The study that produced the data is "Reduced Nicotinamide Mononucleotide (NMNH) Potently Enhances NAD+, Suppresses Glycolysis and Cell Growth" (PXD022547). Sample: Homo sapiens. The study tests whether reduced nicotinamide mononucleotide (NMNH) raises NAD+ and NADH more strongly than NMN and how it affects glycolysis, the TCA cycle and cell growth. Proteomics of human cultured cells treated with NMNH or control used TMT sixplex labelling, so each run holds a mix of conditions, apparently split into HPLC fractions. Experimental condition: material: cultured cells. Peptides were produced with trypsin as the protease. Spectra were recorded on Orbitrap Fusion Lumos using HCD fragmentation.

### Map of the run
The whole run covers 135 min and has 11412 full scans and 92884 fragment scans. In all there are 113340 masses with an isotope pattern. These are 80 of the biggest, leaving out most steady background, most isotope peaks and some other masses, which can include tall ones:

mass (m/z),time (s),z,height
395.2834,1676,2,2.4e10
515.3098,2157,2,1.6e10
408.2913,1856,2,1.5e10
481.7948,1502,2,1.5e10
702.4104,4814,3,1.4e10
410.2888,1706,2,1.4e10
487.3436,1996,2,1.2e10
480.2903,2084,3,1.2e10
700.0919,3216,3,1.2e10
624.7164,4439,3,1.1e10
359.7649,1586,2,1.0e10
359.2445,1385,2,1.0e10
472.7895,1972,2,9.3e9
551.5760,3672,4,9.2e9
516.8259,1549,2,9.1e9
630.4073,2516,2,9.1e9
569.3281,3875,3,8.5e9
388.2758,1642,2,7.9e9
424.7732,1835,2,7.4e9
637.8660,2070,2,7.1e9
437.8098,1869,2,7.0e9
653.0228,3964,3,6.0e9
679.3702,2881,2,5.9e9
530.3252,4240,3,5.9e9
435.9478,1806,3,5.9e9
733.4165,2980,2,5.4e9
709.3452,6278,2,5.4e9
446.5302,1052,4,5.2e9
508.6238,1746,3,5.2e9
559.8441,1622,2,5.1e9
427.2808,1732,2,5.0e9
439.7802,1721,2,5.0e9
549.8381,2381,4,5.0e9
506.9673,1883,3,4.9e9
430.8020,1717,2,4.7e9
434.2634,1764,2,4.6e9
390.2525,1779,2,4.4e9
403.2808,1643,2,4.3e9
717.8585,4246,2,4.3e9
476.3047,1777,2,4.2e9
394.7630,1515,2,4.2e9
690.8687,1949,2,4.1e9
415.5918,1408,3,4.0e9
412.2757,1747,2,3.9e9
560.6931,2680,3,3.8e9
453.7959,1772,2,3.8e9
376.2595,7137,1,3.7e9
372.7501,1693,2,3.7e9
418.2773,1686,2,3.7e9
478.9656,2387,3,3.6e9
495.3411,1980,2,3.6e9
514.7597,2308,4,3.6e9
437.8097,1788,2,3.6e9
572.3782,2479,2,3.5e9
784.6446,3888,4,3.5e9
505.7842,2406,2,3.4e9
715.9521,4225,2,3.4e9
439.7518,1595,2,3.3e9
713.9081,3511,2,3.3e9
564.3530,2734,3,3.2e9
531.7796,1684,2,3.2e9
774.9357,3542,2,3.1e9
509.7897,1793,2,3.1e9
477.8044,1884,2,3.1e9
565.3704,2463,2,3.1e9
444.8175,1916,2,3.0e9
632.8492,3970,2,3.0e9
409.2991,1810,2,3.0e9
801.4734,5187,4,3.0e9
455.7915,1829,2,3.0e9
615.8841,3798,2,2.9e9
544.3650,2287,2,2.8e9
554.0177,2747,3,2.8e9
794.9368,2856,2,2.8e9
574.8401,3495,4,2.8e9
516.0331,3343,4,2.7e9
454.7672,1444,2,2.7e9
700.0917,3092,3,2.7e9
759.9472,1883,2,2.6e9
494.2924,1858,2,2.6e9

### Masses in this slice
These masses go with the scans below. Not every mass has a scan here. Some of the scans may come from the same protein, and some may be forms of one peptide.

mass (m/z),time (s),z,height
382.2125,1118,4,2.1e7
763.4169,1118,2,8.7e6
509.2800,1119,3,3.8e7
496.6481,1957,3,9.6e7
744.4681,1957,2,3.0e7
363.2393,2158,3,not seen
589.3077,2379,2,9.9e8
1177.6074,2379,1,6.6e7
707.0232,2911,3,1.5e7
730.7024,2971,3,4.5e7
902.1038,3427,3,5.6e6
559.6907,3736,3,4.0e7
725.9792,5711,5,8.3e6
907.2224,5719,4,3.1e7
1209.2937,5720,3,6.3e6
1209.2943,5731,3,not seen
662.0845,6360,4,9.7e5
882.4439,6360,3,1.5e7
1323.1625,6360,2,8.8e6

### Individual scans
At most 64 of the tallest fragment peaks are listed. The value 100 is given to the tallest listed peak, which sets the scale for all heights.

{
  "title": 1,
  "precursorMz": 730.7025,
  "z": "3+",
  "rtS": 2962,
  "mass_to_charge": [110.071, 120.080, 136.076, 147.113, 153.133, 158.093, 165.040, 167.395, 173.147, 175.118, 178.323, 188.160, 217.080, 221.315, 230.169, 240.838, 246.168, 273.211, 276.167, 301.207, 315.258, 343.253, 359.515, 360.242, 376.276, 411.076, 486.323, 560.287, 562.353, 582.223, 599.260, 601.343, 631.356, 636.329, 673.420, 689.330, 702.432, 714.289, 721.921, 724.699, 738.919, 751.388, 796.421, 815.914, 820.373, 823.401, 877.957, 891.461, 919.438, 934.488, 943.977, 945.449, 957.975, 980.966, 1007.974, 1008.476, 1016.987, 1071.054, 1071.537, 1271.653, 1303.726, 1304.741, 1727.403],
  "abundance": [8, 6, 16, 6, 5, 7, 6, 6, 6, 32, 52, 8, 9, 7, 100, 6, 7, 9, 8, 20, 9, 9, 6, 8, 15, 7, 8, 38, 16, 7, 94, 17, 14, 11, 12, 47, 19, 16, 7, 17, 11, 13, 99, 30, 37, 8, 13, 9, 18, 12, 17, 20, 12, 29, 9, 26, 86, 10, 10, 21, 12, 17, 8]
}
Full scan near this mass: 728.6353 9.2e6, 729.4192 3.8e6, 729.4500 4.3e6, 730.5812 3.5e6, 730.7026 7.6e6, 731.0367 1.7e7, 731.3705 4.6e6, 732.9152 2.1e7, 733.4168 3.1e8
Likeliest peptide: (+229.16)-ASGDEMVSLK(+229.16)DYC(+57.02)TR 99%
Protein: Heat shock protein HSP 90-alpha (HSP90AA1, P07900)
Ion assignments:
ion	m/z
imm(Y)	136.076
y1-NH3	158.093
y1	175.118
intact tag	230.169
a1	273.211
y2	276.167
b1	301.207
a2	360.242
b4	560.287
y4	599.260
y8^2	636.329
b5	689.330
y5	714.289
p-H2O^3	724.699
b10^2	738.919
y10^2	751.388
b11^2	796.421
y11^2	815.914
b6	820.373
b12^2	877.957
b7	919.438
y14^2	945.449
b13^2	957.975
y6	1071.537
y8	1271.653

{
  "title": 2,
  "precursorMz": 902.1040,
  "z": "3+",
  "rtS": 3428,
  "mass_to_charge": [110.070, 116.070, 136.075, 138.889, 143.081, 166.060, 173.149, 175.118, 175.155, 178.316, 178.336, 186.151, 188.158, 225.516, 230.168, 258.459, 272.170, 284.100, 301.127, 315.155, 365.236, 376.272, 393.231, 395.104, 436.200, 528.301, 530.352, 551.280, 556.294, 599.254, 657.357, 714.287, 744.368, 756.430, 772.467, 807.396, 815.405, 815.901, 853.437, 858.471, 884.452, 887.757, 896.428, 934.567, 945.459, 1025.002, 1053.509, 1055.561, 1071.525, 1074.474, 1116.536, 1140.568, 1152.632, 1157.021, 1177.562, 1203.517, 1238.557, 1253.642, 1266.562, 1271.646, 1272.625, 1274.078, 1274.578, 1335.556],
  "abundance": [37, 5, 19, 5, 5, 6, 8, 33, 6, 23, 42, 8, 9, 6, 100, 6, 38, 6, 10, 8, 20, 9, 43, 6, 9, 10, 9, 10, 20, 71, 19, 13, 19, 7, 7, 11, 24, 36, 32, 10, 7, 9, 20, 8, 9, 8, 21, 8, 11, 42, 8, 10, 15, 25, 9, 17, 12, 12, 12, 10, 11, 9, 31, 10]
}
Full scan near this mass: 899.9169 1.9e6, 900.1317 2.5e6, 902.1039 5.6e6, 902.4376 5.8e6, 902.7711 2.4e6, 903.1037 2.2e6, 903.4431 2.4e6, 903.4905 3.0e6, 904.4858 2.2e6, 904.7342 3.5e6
Relative to scan 1, the neutral mass is about 514.20 Da heavier. The peaks in common include scan 1's y1, y4, y5, y6, y8, y11^2 and y14^2. Shifted by that mass, divided by the ion's charge: that scan's b1 to 815.405 (b5 here), b4 to 1074.474 (b8 here), b5 to 1203.517 (b9 here), b11^2 to 1053.509 (b15^2 here).
Likeliest peptide: (+229.16)-YYTSASGDEMVSLK(+229.16)DYC(+57.02)TR 99%
Protein: Heat shock protein HSP 90-alpha (HSP90AA1, P07900)
Ion assignments:
ion	m/z
imm(Y)	136.075
y1	175.118
intact tag	230.168
a1	365.236
b1	393.231
y3	436.200
a2	528.301
b2	556.294
y4	599.254
b3	657.357
y5	714.287
b4	744.368
y11-NH3^2	807.396
b5	815.405
y11^2	815.901
b6-H2O	884.452
p-NH3^3	896.428
y14^2	945.459
b15^2	1053.509
y6	1071.525
b8	1074.474
b9	1203.517
y8-H2O	1253.642
y8	1271.646

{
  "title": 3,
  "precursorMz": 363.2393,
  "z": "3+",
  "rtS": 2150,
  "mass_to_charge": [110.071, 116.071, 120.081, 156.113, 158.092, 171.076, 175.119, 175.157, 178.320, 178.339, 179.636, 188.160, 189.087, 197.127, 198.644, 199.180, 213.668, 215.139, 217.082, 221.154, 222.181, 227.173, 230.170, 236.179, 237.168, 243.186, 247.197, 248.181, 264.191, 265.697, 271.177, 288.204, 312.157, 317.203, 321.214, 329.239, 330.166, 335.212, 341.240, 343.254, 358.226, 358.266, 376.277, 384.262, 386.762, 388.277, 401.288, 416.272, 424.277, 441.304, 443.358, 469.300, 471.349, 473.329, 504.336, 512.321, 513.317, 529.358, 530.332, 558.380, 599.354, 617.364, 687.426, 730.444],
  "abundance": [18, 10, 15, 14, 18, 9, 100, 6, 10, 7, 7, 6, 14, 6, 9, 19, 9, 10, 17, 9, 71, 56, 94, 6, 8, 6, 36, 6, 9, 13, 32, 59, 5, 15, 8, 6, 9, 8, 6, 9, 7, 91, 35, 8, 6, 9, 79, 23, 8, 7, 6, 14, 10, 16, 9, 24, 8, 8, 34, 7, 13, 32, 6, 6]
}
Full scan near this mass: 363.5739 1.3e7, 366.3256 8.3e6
Likeliest peptide: (+229.16)-KLSELLR 80% / K(+229.16)LSELLR 15%
The site of the modification is ambiguous.
Protein: Heat shock protein HSP 90-alpha (HSP90AA1, P07900)
Ion assignments (first sequence):
ion	m/z
y1-NH3	158.092
y1	175.119
b1^2	179.636
int. SE-CO	189.087
int. SE	217.082
b2-H2O^2	227.173
intact tag	230.170
b2^2	236.179
y2-NH3	271.177
y2	288.204
int. LSE-H2O	312.157
int. LSE	330.166
b4-H2O^2	335.212
b1	358.266
y3-NH3	384.262
y3	401.288
a2	443.358
b2	471.349
y4-H2O	512.321
y4	530.332
b3	558.380
y5-H2O	599.354
y5	617.364
b4	687.426
y6	730.444

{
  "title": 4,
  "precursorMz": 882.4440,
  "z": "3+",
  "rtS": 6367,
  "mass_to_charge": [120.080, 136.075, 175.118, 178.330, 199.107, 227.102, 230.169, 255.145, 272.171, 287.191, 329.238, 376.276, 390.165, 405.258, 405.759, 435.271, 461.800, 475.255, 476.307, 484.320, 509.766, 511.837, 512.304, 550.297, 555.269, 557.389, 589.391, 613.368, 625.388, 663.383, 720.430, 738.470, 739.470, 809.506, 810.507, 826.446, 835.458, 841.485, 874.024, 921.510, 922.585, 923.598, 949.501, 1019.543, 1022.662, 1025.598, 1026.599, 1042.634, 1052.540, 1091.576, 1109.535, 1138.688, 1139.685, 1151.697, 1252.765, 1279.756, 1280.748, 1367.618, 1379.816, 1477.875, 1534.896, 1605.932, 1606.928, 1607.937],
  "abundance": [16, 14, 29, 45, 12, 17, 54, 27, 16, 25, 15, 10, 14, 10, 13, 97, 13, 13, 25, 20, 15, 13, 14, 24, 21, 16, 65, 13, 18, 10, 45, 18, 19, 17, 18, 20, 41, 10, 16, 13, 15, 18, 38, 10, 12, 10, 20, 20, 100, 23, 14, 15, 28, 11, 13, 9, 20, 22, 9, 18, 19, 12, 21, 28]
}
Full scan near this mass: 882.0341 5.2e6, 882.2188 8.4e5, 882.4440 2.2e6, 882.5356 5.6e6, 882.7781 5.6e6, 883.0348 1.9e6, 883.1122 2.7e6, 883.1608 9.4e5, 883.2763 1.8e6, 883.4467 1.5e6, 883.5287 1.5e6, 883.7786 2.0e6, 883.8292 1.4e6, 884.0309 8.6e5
Likeliest peptide: (+229.16)-VFIMDNC(+57.02)EELIPEYLN(+0.98)FIR 99%
Protein: Heat shock protein HSP 90-alpha (HSP90AA1, P07900)
Ion assignments:
ion	m/z
imm(F)	120.080
imm(Y)	136.075
y1	175.118
int. PE-CO	199.107
int. PE	227.102
intact tag	230.169
b1	329.238
int. PEY	390.165
y3	435.271
b2	476.307
y4	550.297
b3	589.391
y5	663.383
b4	720.430
y6	826.446
b5	835.458
a6	921.510
b6	949.501
y8	1052.540
b7	1109.535
b9	1367.618

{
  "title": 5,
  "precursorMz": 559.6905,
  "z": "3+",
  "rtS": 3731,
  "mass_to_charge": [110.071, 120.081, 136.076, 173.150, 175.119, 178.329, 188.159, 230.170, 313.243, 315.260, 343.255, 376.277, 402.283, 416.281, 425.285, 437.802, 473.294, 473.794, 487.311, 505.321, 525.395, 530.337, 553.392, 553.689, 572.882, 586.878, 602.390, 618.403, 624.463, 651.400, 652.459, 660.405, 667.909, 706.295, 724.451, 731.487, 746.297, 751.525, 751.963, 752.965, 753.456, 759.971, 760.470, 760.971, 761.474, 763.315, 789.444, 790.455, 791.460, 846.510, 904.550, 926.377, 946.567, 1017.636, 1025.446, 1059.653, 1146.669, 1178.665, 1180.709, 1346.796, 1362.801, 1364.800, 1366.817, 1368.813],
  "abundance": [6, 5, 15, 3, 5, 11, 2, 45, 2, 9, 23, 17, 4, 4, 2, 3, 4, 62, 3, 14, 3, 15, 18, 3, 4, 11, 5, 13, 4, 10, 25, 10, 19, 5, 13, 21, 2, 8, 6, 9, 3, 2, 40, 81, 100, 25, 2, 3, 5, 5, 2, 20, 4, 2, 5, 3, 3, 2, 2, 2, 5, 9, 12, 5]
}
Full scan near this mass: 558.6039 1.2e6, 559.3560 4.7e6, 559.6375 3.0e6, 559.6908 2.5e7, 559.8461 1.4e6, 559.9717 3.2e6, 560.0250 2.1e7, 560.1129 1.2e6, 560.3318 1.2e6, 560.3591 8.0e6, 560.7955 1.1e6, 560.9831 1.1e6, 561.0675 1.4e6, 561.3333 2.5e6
Likeliest peptide: (+229.16)-IMK(+229.16)DILEK(+229.16) 99%
Protein: Heat shock protein HSP 90-alpha (HSP90AA1, P07900)
Ion assignments:
ion	m/z
intact tag	230.170
a1	315.260
b1	343.255
y1	376.277
b3^2	416.281
b4^2	473.794
y2-H2O	487.311
y2	505.321
b5^2	530.337
p-H2O^3	553.689
b6^2	586.878
y6^2	602.390
y3	618.403
b7^2	651.400
y7^2	667.909
y4	731.487
y5	846.510

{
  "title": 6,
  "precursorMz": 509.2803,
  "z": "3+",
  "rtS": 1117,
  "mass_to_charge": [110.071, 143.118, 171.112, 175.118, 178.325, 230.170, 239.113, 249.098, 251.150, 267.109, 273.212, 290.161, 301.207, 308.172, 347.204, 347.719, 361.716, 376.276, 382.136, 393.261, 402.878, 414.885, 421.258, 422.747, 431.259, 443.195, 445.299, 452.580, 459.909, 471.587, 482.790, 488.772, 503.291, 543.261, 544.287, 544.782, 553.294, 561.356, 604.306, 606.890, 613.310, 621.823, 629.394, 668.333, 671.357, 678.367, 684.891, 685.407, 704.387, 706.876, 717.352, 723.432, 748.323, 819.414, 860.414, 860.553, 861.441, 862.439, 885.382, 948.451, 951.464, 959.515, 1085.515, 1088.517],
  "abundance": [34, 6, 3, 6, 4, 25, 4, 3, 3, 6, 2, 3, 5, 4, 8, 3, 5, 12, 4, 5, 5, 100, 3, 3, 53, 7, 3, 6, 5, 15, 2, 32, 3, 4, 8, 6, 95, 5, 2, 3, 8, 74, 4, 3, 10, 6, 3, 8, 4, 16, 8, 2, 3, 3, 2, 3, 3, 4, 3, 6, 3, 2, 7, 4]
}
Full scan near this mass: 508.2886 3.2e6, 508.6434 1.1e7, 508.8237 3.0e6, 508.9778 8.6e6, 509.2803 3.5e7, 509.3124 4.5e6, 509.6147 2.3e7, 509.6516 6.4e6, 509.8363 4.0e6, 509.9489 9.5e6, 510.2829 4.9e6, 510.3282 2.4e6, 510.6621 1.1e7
Likeliest peptide: LGIHEDSQNRK(+229.16) 99%
Protein: Heat shock protein HSP 90-alpha (HSP90AA1, P07900)
Ion assignments:
ion	m/z
imm(H)	110.071
a2	143.118
b2	171.112
intact tag	230.170
int. HE-CO	239.113
int. HE-H2O	249.098
int. IH	251.150
int. HE	267.109
int. GIH	308.172
y1	376.276
int. HED	382.136
a4	393.261
y8^3	414.885
b4	421.258
y5-NH3^2	422.747
y5^2	431.259
y9^3	452.580
y10^3	471.587
y6^2	488.772
y7-H2O^2	544.287
y7-NH3^2	544.782
y7^2	553.294
y8-NH3^2	613.310
y8^2	621.823
y3-NH3	629.394
y9^2	678.367
y10^2	706.876
y6-NH3	959.515

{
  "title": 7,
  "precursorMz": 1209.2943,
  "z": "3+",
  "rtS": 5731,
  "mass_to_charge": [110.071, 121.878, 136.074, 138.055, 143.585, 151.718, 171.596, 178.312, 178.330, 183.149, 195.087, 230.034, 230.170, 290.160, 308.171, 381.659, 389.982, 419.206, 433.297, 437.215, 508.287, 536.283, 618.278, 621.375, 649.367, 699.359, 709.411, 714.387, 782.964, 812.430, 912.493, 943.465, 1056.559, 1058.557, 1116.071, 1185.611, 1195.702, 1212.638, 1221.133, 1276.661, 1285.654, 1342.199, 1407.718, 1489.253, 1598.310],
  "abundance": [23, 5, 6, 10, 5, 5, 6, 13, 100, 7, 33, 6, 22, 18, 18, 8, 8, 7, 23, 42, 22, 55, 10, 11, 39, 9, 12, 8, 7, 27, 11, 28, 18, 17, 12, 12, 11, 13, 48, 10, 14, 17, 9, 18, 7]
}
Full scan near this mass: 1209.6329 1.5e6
Likeliest peptide: HGLEVIYMIEPIDEYC(+57.02)VQQLK(+229.16)EFEGK(+229.16) 99%
Protein: Heat shock protein HSP 90-alpha (HSP90AA1, P07900)
Ion assignments:
ion	m/z
imm(H)	110.071
imm(Y)	136.074
b2	195.087
intact tag	230.170
b3-H2O	290.160
b3	308.171
b4-H2O	419.206
y2	433.297
b4	437.215
a5	508.287
b5	536.283
int. PIDEY	618.278
a6	621.375
b6	649.367
y4	709.411
y9^2	782.964
b7	812.430
y11^2	912.493
b8	943.465
b9	1056.559
y13^2	1058.557
y14^2	1116.071
b10	1185.611
y6	1195.702
y16-NH3^2	1212.638
y16^2	1221.133
y17-H2O^2	1276.661
y17^2	1285.654
y18^2	1342.199
y19^2	1407.718
y20^2	1489.253

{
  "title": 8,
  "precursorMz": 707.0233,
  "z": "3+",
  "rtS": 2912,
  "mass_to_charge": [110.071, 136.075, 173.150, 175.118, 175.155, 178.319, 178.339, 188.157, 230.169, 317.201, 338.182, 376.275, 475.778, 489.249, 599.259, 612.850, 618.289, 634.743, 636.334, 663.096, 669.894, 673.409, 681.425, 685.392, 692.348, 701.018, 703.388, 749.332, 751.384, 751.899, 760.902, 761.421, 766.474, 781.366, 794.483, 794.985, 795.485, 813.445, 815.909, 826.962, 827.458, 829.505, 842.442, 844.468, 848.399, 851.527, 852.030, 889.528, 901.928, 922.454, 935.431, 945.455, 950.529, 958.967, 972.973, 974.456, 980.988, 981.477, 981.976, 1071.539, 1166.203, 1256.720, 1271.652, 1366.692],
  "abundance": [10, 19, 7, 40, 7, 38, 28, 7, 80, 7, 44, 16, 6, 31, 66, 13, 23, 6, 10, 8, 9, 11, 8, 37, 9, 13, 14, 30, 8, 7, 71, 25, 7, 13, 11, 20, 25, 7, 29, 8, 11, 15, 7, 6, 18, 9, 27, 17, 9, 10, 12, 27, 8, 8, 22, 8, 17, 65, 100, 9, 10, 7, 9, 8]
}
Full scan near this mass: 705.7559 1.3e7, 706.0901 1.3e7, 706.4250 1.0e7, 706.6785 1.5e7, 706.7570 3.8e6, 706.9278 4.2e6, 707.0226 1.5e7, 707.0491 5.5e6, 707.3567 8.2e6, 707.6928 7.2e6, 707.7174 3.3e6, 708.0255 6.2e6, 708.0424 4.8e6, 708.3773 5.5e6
Against scan 1, the neutral mass is about 71.04 Da lighter. The peaks in common include that scan's y1, y4, y6, y8, y8^2, y10^2 and y11^2. Shifted by that mass, divided by the ion's charge: scan 1's b4 to 489.249 (b3 here), b5 to 618.289 (b4 here), b6 to 749.332 (b5 here), b7 to 848.399 (b6 here), b10^2 to 703.388 (b9^2 here).
Likeliest peptide: (+229.16)-SGDEMVSLK(+229.16)DYC(+57.02)TR 99%
Protein: Heat shock protein HSP 90-alpha (HSP90AA1, P07900)
Ion assignments:
ion	m/z
imm(Y)	136.075
y1	175.118
intact tag	230.169
b1	317.201
b3	489.249
y4	599.259
b4	618.289
y8^2	636.334
int. SLK(+229.16)D	673.409
p-H2O^3	701.018
b9^2	703.388
b5	749.332
y10^2	751.384
b10-H2O^2	751.899
b10^2	760.902
y11^2	815.909
b11^2	842.442
b6	848.399
y13^2	901.928
b12^2	922.454
b7	935.431
b13^2	972.973
y6	1071.539
y8	1271.652

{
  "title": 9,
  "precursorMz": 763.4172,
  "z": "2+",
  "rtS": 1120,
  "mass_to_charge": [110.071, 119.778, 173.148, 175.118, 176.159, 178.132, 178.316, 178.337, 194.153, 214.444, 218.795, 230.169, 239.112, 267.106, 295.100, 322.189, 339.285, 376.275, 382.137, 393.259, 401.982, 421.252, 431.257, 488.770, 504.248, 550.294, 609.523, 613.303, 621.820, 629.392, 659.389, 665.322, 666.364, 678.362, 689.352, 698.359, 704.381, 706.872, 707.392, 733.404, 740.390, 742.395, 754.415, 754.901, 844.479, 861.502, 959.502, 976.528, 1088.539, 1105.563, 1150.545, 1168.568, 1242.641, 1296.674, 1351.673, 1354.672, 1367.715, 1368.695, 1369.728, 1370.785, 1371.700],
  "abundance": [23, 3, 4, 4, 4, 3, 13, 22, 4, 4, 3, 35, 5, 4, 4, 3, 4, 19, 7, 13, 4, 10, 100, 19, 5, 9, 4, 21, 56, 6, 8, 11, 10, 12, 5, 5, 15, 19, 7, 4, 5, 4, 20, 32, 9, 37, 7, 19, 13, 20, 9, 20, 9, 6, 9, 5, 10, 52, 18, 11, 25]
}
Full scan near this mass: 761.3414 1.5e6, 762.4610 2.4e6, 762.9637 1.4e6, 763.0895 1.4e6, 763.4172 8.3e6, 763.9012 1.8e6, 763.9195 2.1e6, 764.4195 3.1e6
The same neutral mass as scan 6, in a different charge state and at about the same time. The peaks in common include scan 6's b4, y1, y5^2, y6^2, y8^2, y9^2 and y10^2.
Likeliest peptide: LGIHEDSQNRK(+229.16) 99%
Protein: Heat shock protein HSP 90-alpha (HSP90AA1, P07900)
Ion assignments:
ion	m/z
imm(H)	110.071
intact tag	230.169
int. HE-CO	239.112
int. HE	267.106
y1	376.275
a4	393.259
b4	421.252
y5^2	431.257
y6^2	488.770
b5	550.294
y8-NH3^2	613.303
y8^2	621.820
y3-NH3	629.392
b6	665.322
y9^2	678.362
y10-NH3^2	698.359
y10^2	706.872
p-H2O^2	754.415
p-NH3^2	754.901
y5-NH3	844.479
y5	861.502
y6-NH3	959.502
y6	976.528
y7-NH3	1088.539
y7	1105.563
b10	1150.545
y8	1242.641

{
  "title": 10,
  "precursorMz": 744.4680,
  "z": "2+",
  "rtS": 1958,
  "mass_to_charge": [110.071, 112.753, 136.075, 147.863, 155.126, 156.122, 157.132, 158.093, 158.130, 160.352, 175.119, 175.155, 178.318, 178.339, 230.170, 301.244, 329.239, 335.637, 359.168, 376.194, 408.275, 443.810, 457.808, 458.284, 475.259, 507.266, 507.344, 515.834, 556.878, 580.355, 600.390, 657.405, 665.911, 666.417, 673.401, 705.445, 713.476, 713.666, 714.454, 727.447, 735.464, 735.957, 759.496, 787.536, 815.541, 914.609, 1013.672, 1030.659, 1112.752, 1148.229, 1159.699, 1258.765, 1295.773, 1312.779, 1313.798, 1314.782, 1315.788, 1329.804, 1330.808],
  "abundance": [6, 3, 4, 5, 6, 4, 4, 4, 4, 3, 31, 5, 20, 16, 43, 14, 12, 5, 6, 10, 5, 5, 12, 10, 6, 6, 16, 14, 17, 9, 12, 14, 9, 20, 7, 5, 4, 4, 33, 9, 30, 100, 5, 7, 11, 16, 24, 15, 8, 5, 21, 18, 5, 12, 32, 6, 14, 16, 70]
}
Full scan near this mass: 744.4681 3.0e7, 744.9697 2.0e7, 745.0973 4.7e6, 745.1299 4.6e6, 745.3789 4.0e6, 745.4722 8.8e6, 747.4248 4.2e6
Likeliest peptide: (+229.16)-VEK(+229.16)VVVSNR 99%
Protein: Heat shock protein HSP 90-alpha (HSP90AA1, P07900)
Ion assignments:
ion	m/z
y1-NH3	158.093
y1	175.119
intact tag	230.170
a1	301.244
b1	329.239
y3-NH3	359.168
y3	376.194
b4^2	457.808
b2	458.284
y4	475.259
b5^2	507.344
y7^2	515.834
b6^2	556.878
y8^2	580.355
b7^2	600.390
b8^2	657.405
y6	673.401
p-H2O^2	735.464
p-NH3^2	735.957
a3	787.536
b3	815.541
b4	914.609
b5	1013.672
y7	1030.659
b6	1112.752
y8	1159.699

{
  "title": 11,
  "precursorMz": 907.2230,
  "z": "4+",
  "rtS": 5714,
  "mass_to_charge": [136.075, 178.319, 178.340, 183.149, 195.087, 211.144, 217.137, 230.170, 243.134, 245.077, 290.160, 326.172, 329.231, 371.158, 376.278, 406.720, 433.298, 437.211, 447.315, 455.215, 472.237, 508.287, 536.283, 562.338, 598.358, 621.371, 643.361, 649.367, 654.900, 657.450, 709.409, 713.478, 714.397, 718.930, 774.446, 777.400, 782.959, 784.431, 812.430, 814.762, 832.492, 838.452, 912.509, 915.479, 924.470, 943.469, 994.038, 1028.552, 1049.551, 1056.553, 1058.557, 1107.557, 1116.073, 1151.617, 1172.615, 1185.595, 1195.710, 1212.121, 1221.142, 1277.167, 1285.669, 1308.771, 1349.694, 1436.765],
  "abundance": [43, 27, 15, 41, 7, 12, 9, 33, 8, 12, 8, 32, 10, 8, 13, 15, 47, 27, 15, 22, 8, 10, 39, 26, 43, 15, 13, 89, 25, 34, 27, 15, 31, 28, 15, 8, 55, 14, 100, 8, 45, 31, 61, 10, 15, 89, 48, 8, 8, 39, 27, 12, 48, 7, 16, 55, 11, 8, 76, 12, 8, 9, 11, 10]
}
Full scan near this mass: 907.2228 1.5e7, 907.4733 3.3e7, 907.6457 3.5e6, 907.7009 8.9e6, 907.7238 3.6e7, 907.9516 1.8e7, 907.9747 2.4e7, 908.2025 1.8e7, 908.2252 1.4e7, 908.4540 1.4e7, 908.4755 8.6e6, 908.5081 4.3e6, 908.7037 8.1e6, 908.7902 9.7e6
The same neutral mass as scan 7, in a different charge state and at about the same time. The peaks in common include scan 7's y4, y6, y9^2, y11^2, y13^2, y14^2, y16^2 and y17^2.
Likeliest peptide: HGLEVIYMIEPIDEYC(+57.02)VQQLK(+229.16)EFEGK(+229.16) 99%
Protein: Heat shock protein HSP 90-alpha (HSP90AA1, P07900)
Ion assignments:
ion	m/z
imm(Y)	136.075
int. PI-CO	183.149
b2	195.087
int. PI	211.144
intact tag	230.170
int. LE	243.134
int. DE	245.077
b3-H2O	290.160
int. PID	326.172
y1	376.278
b7^2	406.720
y2	433.298
b4	437.211
int. EPID	455.215
b8^2	472.237
a5	508.287
b5	536.283
y3	562.338
y6^2	598.358
a6	621.371
b6	649.367
y7^2	654.900
y4	709.409
y8^2	718.930
y9-NH3^2	774.446
y9^2	782.959
a7	784.431
b7	812.430
y10^2	832.492
y5	838.452
y11^2	912.509
a8	915.479
b8	943.469
y12^2	994.038
y13-H2O^2	1049.551
b9	1056.553
y13^2	1058.557
y14-NH3^2	1107.557
y14^2	1116.073
y15^2	1172.615
b10	1185.595
y6	1195.710
y16^2	1221.142
y17^2	1285.669

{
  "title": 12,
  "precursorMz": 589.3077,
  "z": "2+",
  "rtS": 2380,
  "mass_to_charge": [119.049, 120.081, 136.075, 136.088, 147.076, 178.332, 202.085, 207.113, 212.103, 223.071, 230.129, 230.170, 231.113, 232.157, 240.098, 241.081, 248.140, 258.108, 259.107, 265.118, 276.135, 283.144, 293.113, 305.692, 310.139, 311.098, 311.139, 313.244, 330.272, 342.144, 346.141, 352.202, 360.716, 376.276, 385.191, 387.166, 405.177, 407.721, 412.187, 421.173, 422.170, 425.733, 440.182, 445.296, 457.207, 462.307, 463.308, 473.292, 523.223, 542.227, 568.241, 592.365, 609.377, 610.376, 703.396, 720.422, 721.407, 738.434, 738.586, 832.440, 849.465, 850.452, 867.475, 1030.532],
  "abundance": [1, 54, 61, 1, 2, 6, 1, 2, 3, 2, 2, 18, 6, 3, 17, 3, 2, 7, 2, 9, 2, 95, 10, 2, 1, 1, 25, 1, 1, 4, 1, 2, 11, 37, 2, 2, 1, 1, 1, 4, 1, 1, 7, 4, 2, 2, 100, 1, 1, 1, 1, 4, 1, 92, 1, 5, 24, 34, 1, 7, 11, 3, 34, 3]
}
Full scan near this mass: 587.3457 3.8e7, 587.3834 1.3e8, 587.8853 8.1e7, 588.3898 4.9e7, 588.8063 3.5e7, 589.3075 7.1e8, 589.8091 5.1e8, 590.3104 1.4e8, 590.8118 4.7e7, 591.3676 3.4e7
Likeliest peptide: FYEQFSK(+229.16) 99%
Protein: Heat shock protein HSP 90-alpha (HSP90AA1, P07900)
Ion assignments:
ion	m/z
imm(F)	120.081
imm(Y)	136.075
intact tag	230.170
int. EQ-H2O	240.098
int. QF-CO	248.140
int. EQ	258.108
int. YE-CO	265.118
int. QF	276.135
a2	283.144
int. YE	293.113
b2	311.139
y4-H2O^2	360.716
y1	376.276
int. EQF-H2O	387.166
int. EQF	405.177
a3	412.187
int. YEQ	421.173
b3-H2O	422.170
y5-NH3^2	425.733
b3	440.182
y2-H2O	445.296
y2	463.308
b4	568.241
y3-H2O	592.365
y3	610.376
y4-H2O	720.422
y4-NH3	721.407
y4	738.434
y5-H2O	849.465
y5-NH3	850.452
y5	867.475
y6	1030.532

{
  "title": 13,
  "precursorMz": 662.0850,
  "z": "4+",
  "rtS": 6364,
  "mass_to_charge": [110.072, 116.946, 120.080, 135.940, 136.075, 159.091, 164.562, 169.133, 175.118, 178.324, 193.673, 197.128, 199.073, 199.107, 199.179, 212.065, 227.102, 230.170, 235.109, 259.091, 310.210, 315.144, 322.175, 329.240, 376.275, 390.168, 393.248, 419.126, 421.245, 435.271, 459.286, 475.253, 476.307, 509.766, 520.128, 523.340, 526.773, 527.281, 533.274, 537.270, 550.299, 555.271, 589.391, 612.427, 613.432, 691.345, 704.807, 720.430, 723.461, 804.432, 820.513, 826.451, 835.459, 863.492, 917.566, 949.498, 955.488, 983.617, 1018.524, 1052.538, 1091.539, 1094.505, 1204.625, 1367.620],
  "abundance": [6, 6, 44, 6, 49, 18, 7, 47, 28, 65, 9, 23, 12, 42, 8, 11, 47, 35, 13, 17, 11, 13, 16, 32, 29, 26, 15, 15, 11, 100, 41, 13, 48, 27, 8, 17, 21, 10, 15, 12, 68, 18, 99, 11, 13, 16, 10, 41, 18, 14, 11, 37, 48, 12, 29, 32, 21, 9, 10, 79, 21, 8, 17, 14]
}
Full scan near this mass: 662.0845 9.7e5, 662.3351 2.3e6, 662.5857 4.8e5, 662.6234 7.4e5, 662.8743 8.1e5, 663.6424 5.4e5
Same neutral mass as scan 4, at another charge and at about the same time. Recurring here: that scan's b5, b6, b9, y1, y3, y4, y6 and y8.
Likeliest peptide: (+229.16)-VFIMDNC(+57.02)EELIPEYLN(+0.98)FIR 99%
Protein: Heat shock protein HSP 90-alpha (HSP90AA1, P07900)
Ion assignments:
ion	m/z
imm(F)	120.080
imm(Y)	136.075
y1	175.118
int. PE-CO	199.107
int. PE	227.102
intact tag	230.170
int. EE	259.091
b1	329.240
int. PEY	390.168
int. C(+57.02)EE	419.126
y3	435.271
b2	476.307
y8^2	526.773
y4-NH3	533.274
y4	550.299
b3	589.391
b4	720.430
y6	826.451
b5	835.459
b6	949.498
y7	955.488
y8	1052.538
b9	1367.620

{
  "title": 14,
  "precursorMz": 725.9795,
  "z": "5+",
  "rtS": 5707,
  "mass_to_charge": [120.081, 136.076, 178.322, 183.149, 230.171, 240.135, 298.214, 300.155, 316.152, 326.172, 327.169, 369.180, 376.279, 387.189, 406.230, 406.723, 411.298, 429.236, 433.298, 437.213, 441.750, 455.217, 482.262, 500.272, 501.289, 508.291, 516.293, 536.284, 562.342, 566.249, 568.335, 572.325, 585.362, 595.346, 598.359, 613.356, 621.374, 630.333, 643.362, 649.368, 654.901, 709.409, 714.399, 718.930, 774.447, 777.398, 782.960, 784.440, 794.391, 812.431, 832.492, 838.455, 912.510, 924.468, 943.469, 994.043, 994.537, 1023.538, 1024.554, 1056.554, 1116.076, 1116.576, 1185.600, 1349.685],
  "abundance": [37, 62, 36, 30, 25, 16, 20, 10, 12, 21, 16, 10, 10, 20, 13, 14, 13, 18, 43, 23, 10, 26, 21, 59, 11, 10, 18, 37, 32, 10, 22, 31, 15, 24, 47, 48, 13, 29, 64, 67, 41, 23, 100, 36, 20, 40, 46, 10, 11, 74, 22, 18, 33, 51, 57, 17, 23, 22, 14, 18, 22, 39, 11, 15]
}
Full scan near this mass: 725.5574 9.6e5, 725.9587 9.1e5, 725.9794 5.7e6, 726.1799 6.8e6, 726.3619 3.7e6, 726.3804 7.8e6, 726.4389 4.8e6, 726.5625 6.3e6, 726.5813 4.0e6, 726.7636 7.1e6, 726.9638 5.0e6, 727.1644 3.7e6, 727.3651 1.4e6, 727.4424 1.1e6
The same neutral mass as scan 7, in a different charge state and at about the same time. Recurring here: scan 7's b8, b9, b10, y2, y4, y9^2, y11^2 and y14^2.
Likeliest peptide: HGLEVIYMIEPIDEYC(+57.02)VQQLK(+229.16)EFEGK(+229.16) 99%
Protein: Heat shock protein HSP 90-alpha (HSP90AA1, P07900)
Ion assignments:
ion	m/z
imm(F)	120.081
imm(Y)	136.076
intact tag	230.171
int. GLE	300.155
int. PID	326.172
y1	376.279
b7^2	406.723
y2	433.298
b4	437.213
int. EPID	455.217
a5	508.291
b5	536.284
y3	562.342
y6^2	598.359
a6	621.374
b6	649.368
y7^2	654.901
y4	709.409
y8^2	718.930
y9-NH3^2	774.447
y9^2	782.960
a7	784.440
b7	812.431
y10^2	832.492
y5	838.455
y11^2	912.510
b8	943.469
y12^2	994.043
y12^2 M+1	994.537
b9	1056.554
y14^2	1116.076
y14^2 M+1	1116.576
b10	1185.600

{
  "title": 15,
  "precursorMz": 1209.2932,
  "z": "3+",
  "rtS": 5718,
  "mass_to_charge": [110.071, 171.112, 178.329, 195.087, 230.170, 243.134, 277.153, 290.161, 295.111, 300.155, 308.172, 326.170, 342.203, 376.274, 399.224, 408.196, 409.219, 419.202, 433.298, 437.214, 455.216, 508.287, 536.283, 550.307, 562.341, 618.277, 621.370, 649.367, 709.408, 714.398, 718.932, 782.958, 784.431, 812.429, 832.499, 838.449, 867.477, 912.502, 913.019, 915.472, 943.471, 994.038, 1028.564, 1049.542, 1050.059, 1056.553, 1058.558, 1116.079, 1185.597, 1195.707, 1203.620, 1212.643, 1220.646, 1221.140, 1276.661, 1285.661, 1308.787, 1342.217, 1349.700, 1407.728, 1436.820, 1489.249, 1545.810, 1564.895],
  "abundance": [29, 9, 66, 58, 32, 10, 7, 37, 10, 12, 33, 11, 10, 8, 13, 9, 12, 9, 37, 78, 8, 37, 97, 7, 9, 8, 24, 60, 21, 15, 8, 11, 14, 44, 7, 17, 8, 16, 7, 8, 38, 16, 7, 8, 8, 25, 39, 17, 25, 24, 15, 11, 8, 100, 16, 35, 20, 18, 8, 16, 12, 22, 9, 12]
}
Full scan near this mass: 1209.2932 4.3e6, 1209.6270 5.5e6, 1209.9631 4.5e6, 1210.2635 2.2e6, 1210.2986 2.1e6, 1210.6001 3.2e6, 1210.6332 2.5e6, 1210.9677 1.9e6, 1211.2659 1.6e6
Same precursor as scan 7 and at about the same time. The peaks in common include scan 7's y11^2, y13^2, y14^2, y16^2, y17^2, y18^2, y19^2 and y20^2.
Likeliest peptide: HGLEVIYMIEPIDEYC(+57.02)VQQLK(+229.16)EFEGK(+229.16) 99%
Protein: Heat shock protein HSP 90-alpha (HSP90AA1, P07900)
Ion assignments:
ion	m/z
imm(H)	110.071
int. GL	171.112
b2	195.087
intact tag	230.170
int. LE	243.134
int. IY	277.153
b3-H2O	290.161
int. YM	295.111
int. GLE	300.155
b3	308.172
int. PID	326.170
int. LEV	342.203
y1	376.274
int. GLEV	399.224
int. IYM	408.196
a4	409.219
b4-H2O	419.202
y2	433.298
b4	437.214
int. EPID	455.216
a5	508.287
b5	536.283
y3	562.341
int. PIDEY	618.277
a6	621.370
b6	649.367
y4	709.408
y8^2	718.932
y9^2	782.958
a7	784.431
b7	812.429
y10^2	832.499
y5	838.449
y11^2	912.502
a8	915.472
b8	943.471
y12^2	994.038
a9	1028.564
b9	1056.553
y13^2	1058.558
y14^2	1116.079
b10	1185.597
y6	1195.707
p-NH3^3	1203.620
y16^2	1221.140
y17-H2O^2	1276.661
y17^2	1285.661
y7	1308.787
y18^2	1342.217
y19^2	1407.728
y20^2	1489.249
y21^2	1545.810
y9	1564.895

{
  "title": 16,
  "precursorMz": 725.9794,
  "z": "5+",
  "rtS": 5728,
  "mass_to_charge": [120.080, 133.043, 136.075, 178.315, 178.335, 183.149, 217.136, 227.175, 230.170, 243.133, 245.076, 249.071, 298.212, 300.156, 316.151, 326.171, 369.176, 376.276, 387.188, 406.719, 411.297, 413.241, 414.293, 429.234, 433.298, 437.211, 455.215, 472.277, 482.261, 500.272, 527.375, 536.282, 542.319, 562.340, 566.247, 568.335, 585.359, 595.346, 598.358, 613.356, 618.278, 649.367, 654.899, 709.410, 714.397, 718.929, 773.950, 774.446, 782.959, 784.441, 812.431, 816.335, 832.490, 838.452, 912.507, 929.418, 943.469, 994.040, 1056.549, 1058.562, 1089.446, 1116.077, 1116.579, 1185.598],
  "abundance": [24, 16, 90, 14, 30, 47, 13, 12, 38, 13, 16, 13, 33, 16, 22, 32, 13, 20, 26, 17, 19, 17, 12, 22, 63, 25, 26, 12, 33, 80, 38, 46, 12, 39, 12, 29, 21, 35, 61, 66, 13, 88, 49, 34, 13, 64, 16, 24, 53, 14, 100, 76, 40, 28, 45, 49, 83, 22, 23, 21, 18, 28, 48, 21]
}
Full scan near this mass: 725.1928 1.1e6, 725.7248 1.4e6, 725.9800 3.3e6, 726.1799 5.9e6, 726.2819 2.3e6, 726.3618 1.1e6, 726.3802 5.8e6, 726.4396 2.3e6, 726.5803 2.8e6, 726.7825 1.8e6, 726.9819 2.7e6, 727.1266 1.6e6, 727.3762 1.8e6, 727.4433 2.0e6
Same neutral mass as scan 7, at another charge and at about the same time. Recurring here: that scan's b9, b10, y2, y4, y9^2, y11^2, y13^2 and y14^2.
Likeliest peptide: HGLEVIYMIEPIDEYC(+57.02)VQQLK(+229.16)EFEGK(+229.16) 99%
Protein: Heat shock protein HSP 90-alpha (HSP90AA1, P07900)
Ion assignments:
ion	m/z
imm(F)	120.080
imm(C(cam))	133.043
imm(Y)	136.075
intact tag	230.170
int. LE	243.133
int. DE	245.076
int. GLE	300.156
int. PID	326.171
y1	376.276
b7^2	406.719
y2	433.298
b4	437.211
int. EPID	455.215
b5	536.282
y3	562.340
y6^2	598.358
int. PIDEY	618.278
b6	649.367
y7^2	654.899
y4	709.410
y8^2	718.929
y9-H2O^2	773.950
y9-NH3^2	774.446
y9^2	782.959
a7	784.441
b7	812.431
y10^2	832.490
y5	838.452
y11^2	912.507
b8	943.469
y12^2	994.040
b9	1056.549
y13^2	1058.562
y14^2	1116.077
y14^2 M+1	1116.579
b10	1185.598

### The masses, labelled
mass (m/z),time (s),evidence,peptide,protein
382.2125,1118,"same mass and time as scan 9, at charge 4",LGIHEDSQNRK(+229.16),HSP90AA1
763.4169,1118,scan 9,LGIHEDSQNRK(+229.16),HSP90AA1
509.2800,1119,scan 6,LGIHEDSQNRK(+229.16),HSP90AA1
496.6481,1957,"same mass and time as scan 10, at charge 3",(+229.16)-VEK(+229.16)VVVSNR,HSP90AA1
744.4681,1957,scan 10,(+229.16)-VEK(+229.16)VVVSNR,HSP90AA1
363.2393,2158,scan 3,(+229.16)-KLSELLR (site uncertain),HSP90AA1
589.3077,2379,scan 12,FYEQFSK(+229.16),HSP90AA1
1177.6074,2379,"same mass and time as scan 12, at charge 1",FYEQFSK(+229.16),HSP90AA1
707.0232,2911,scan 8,(+229.16)-SGDEMVSLK(+229.16)DYC(+57.02)TR,HSP90AA1
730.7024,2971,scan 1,(+229.16)-ASGDEMVSLK(+229.16)DYC(+57.02)TR,HSP90AA1
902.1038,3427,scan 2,(+229.16)-YYTSASGDEMVSLK(+229.16)DYC(+57.02)TR,HSP90AA1
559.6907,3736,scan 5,(+229.16)-IMK(+229.16)DILEK(+229.16),HSP90AA1
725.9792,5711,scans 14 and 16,HGLEVIYMIEPIDEYC(+57.02)VQQLK(+229.16)EFEGK(+229.16),HSP90AA1
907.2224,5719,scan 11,HGLEVIYMIEPIDEYC(+57.02)VQQLK(+229.16)EFEGK(+229.16),HSP90AA1
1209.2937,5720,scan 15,HGLEVIYMIEPIDEYC(+57.02)VQQLK(+229.16)EFEGK(+229.16),HSP90AA1
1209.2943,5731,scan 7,HGLEVIYMIEPIDEYC(+57.02)VQQLK(+229.16)EFEGK(+229.16),HSP90AA1
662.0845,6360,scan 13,(+229.16)-VFIMDNC(+57.02)EELIPEYLN(+0.98)FIR,HSP90AA1
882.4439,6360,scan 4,(+229.16)-VFIMDNC(+57.02)EELIPEYLN(+0.98)FIR,HSP90AA1
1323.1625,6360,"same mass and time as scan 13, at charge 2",(+229.16)-VFIMDNC(+57.02)EELIPEYLN(+0.98)FIR,HSP90AA1

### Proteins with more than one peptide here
- Scans 1, 2, 3, 4, 5, 6, 7, 8, 9, 10, 11, 12, 13, 14, 15 and 16: 10 peptides of Heat shock protein HSP 90-alpha (HSP90AA1, P07900). These scans cover residues 368-386, 437-443, 447-483, 514-539, 574-581 and 583-591 of its 732 residues.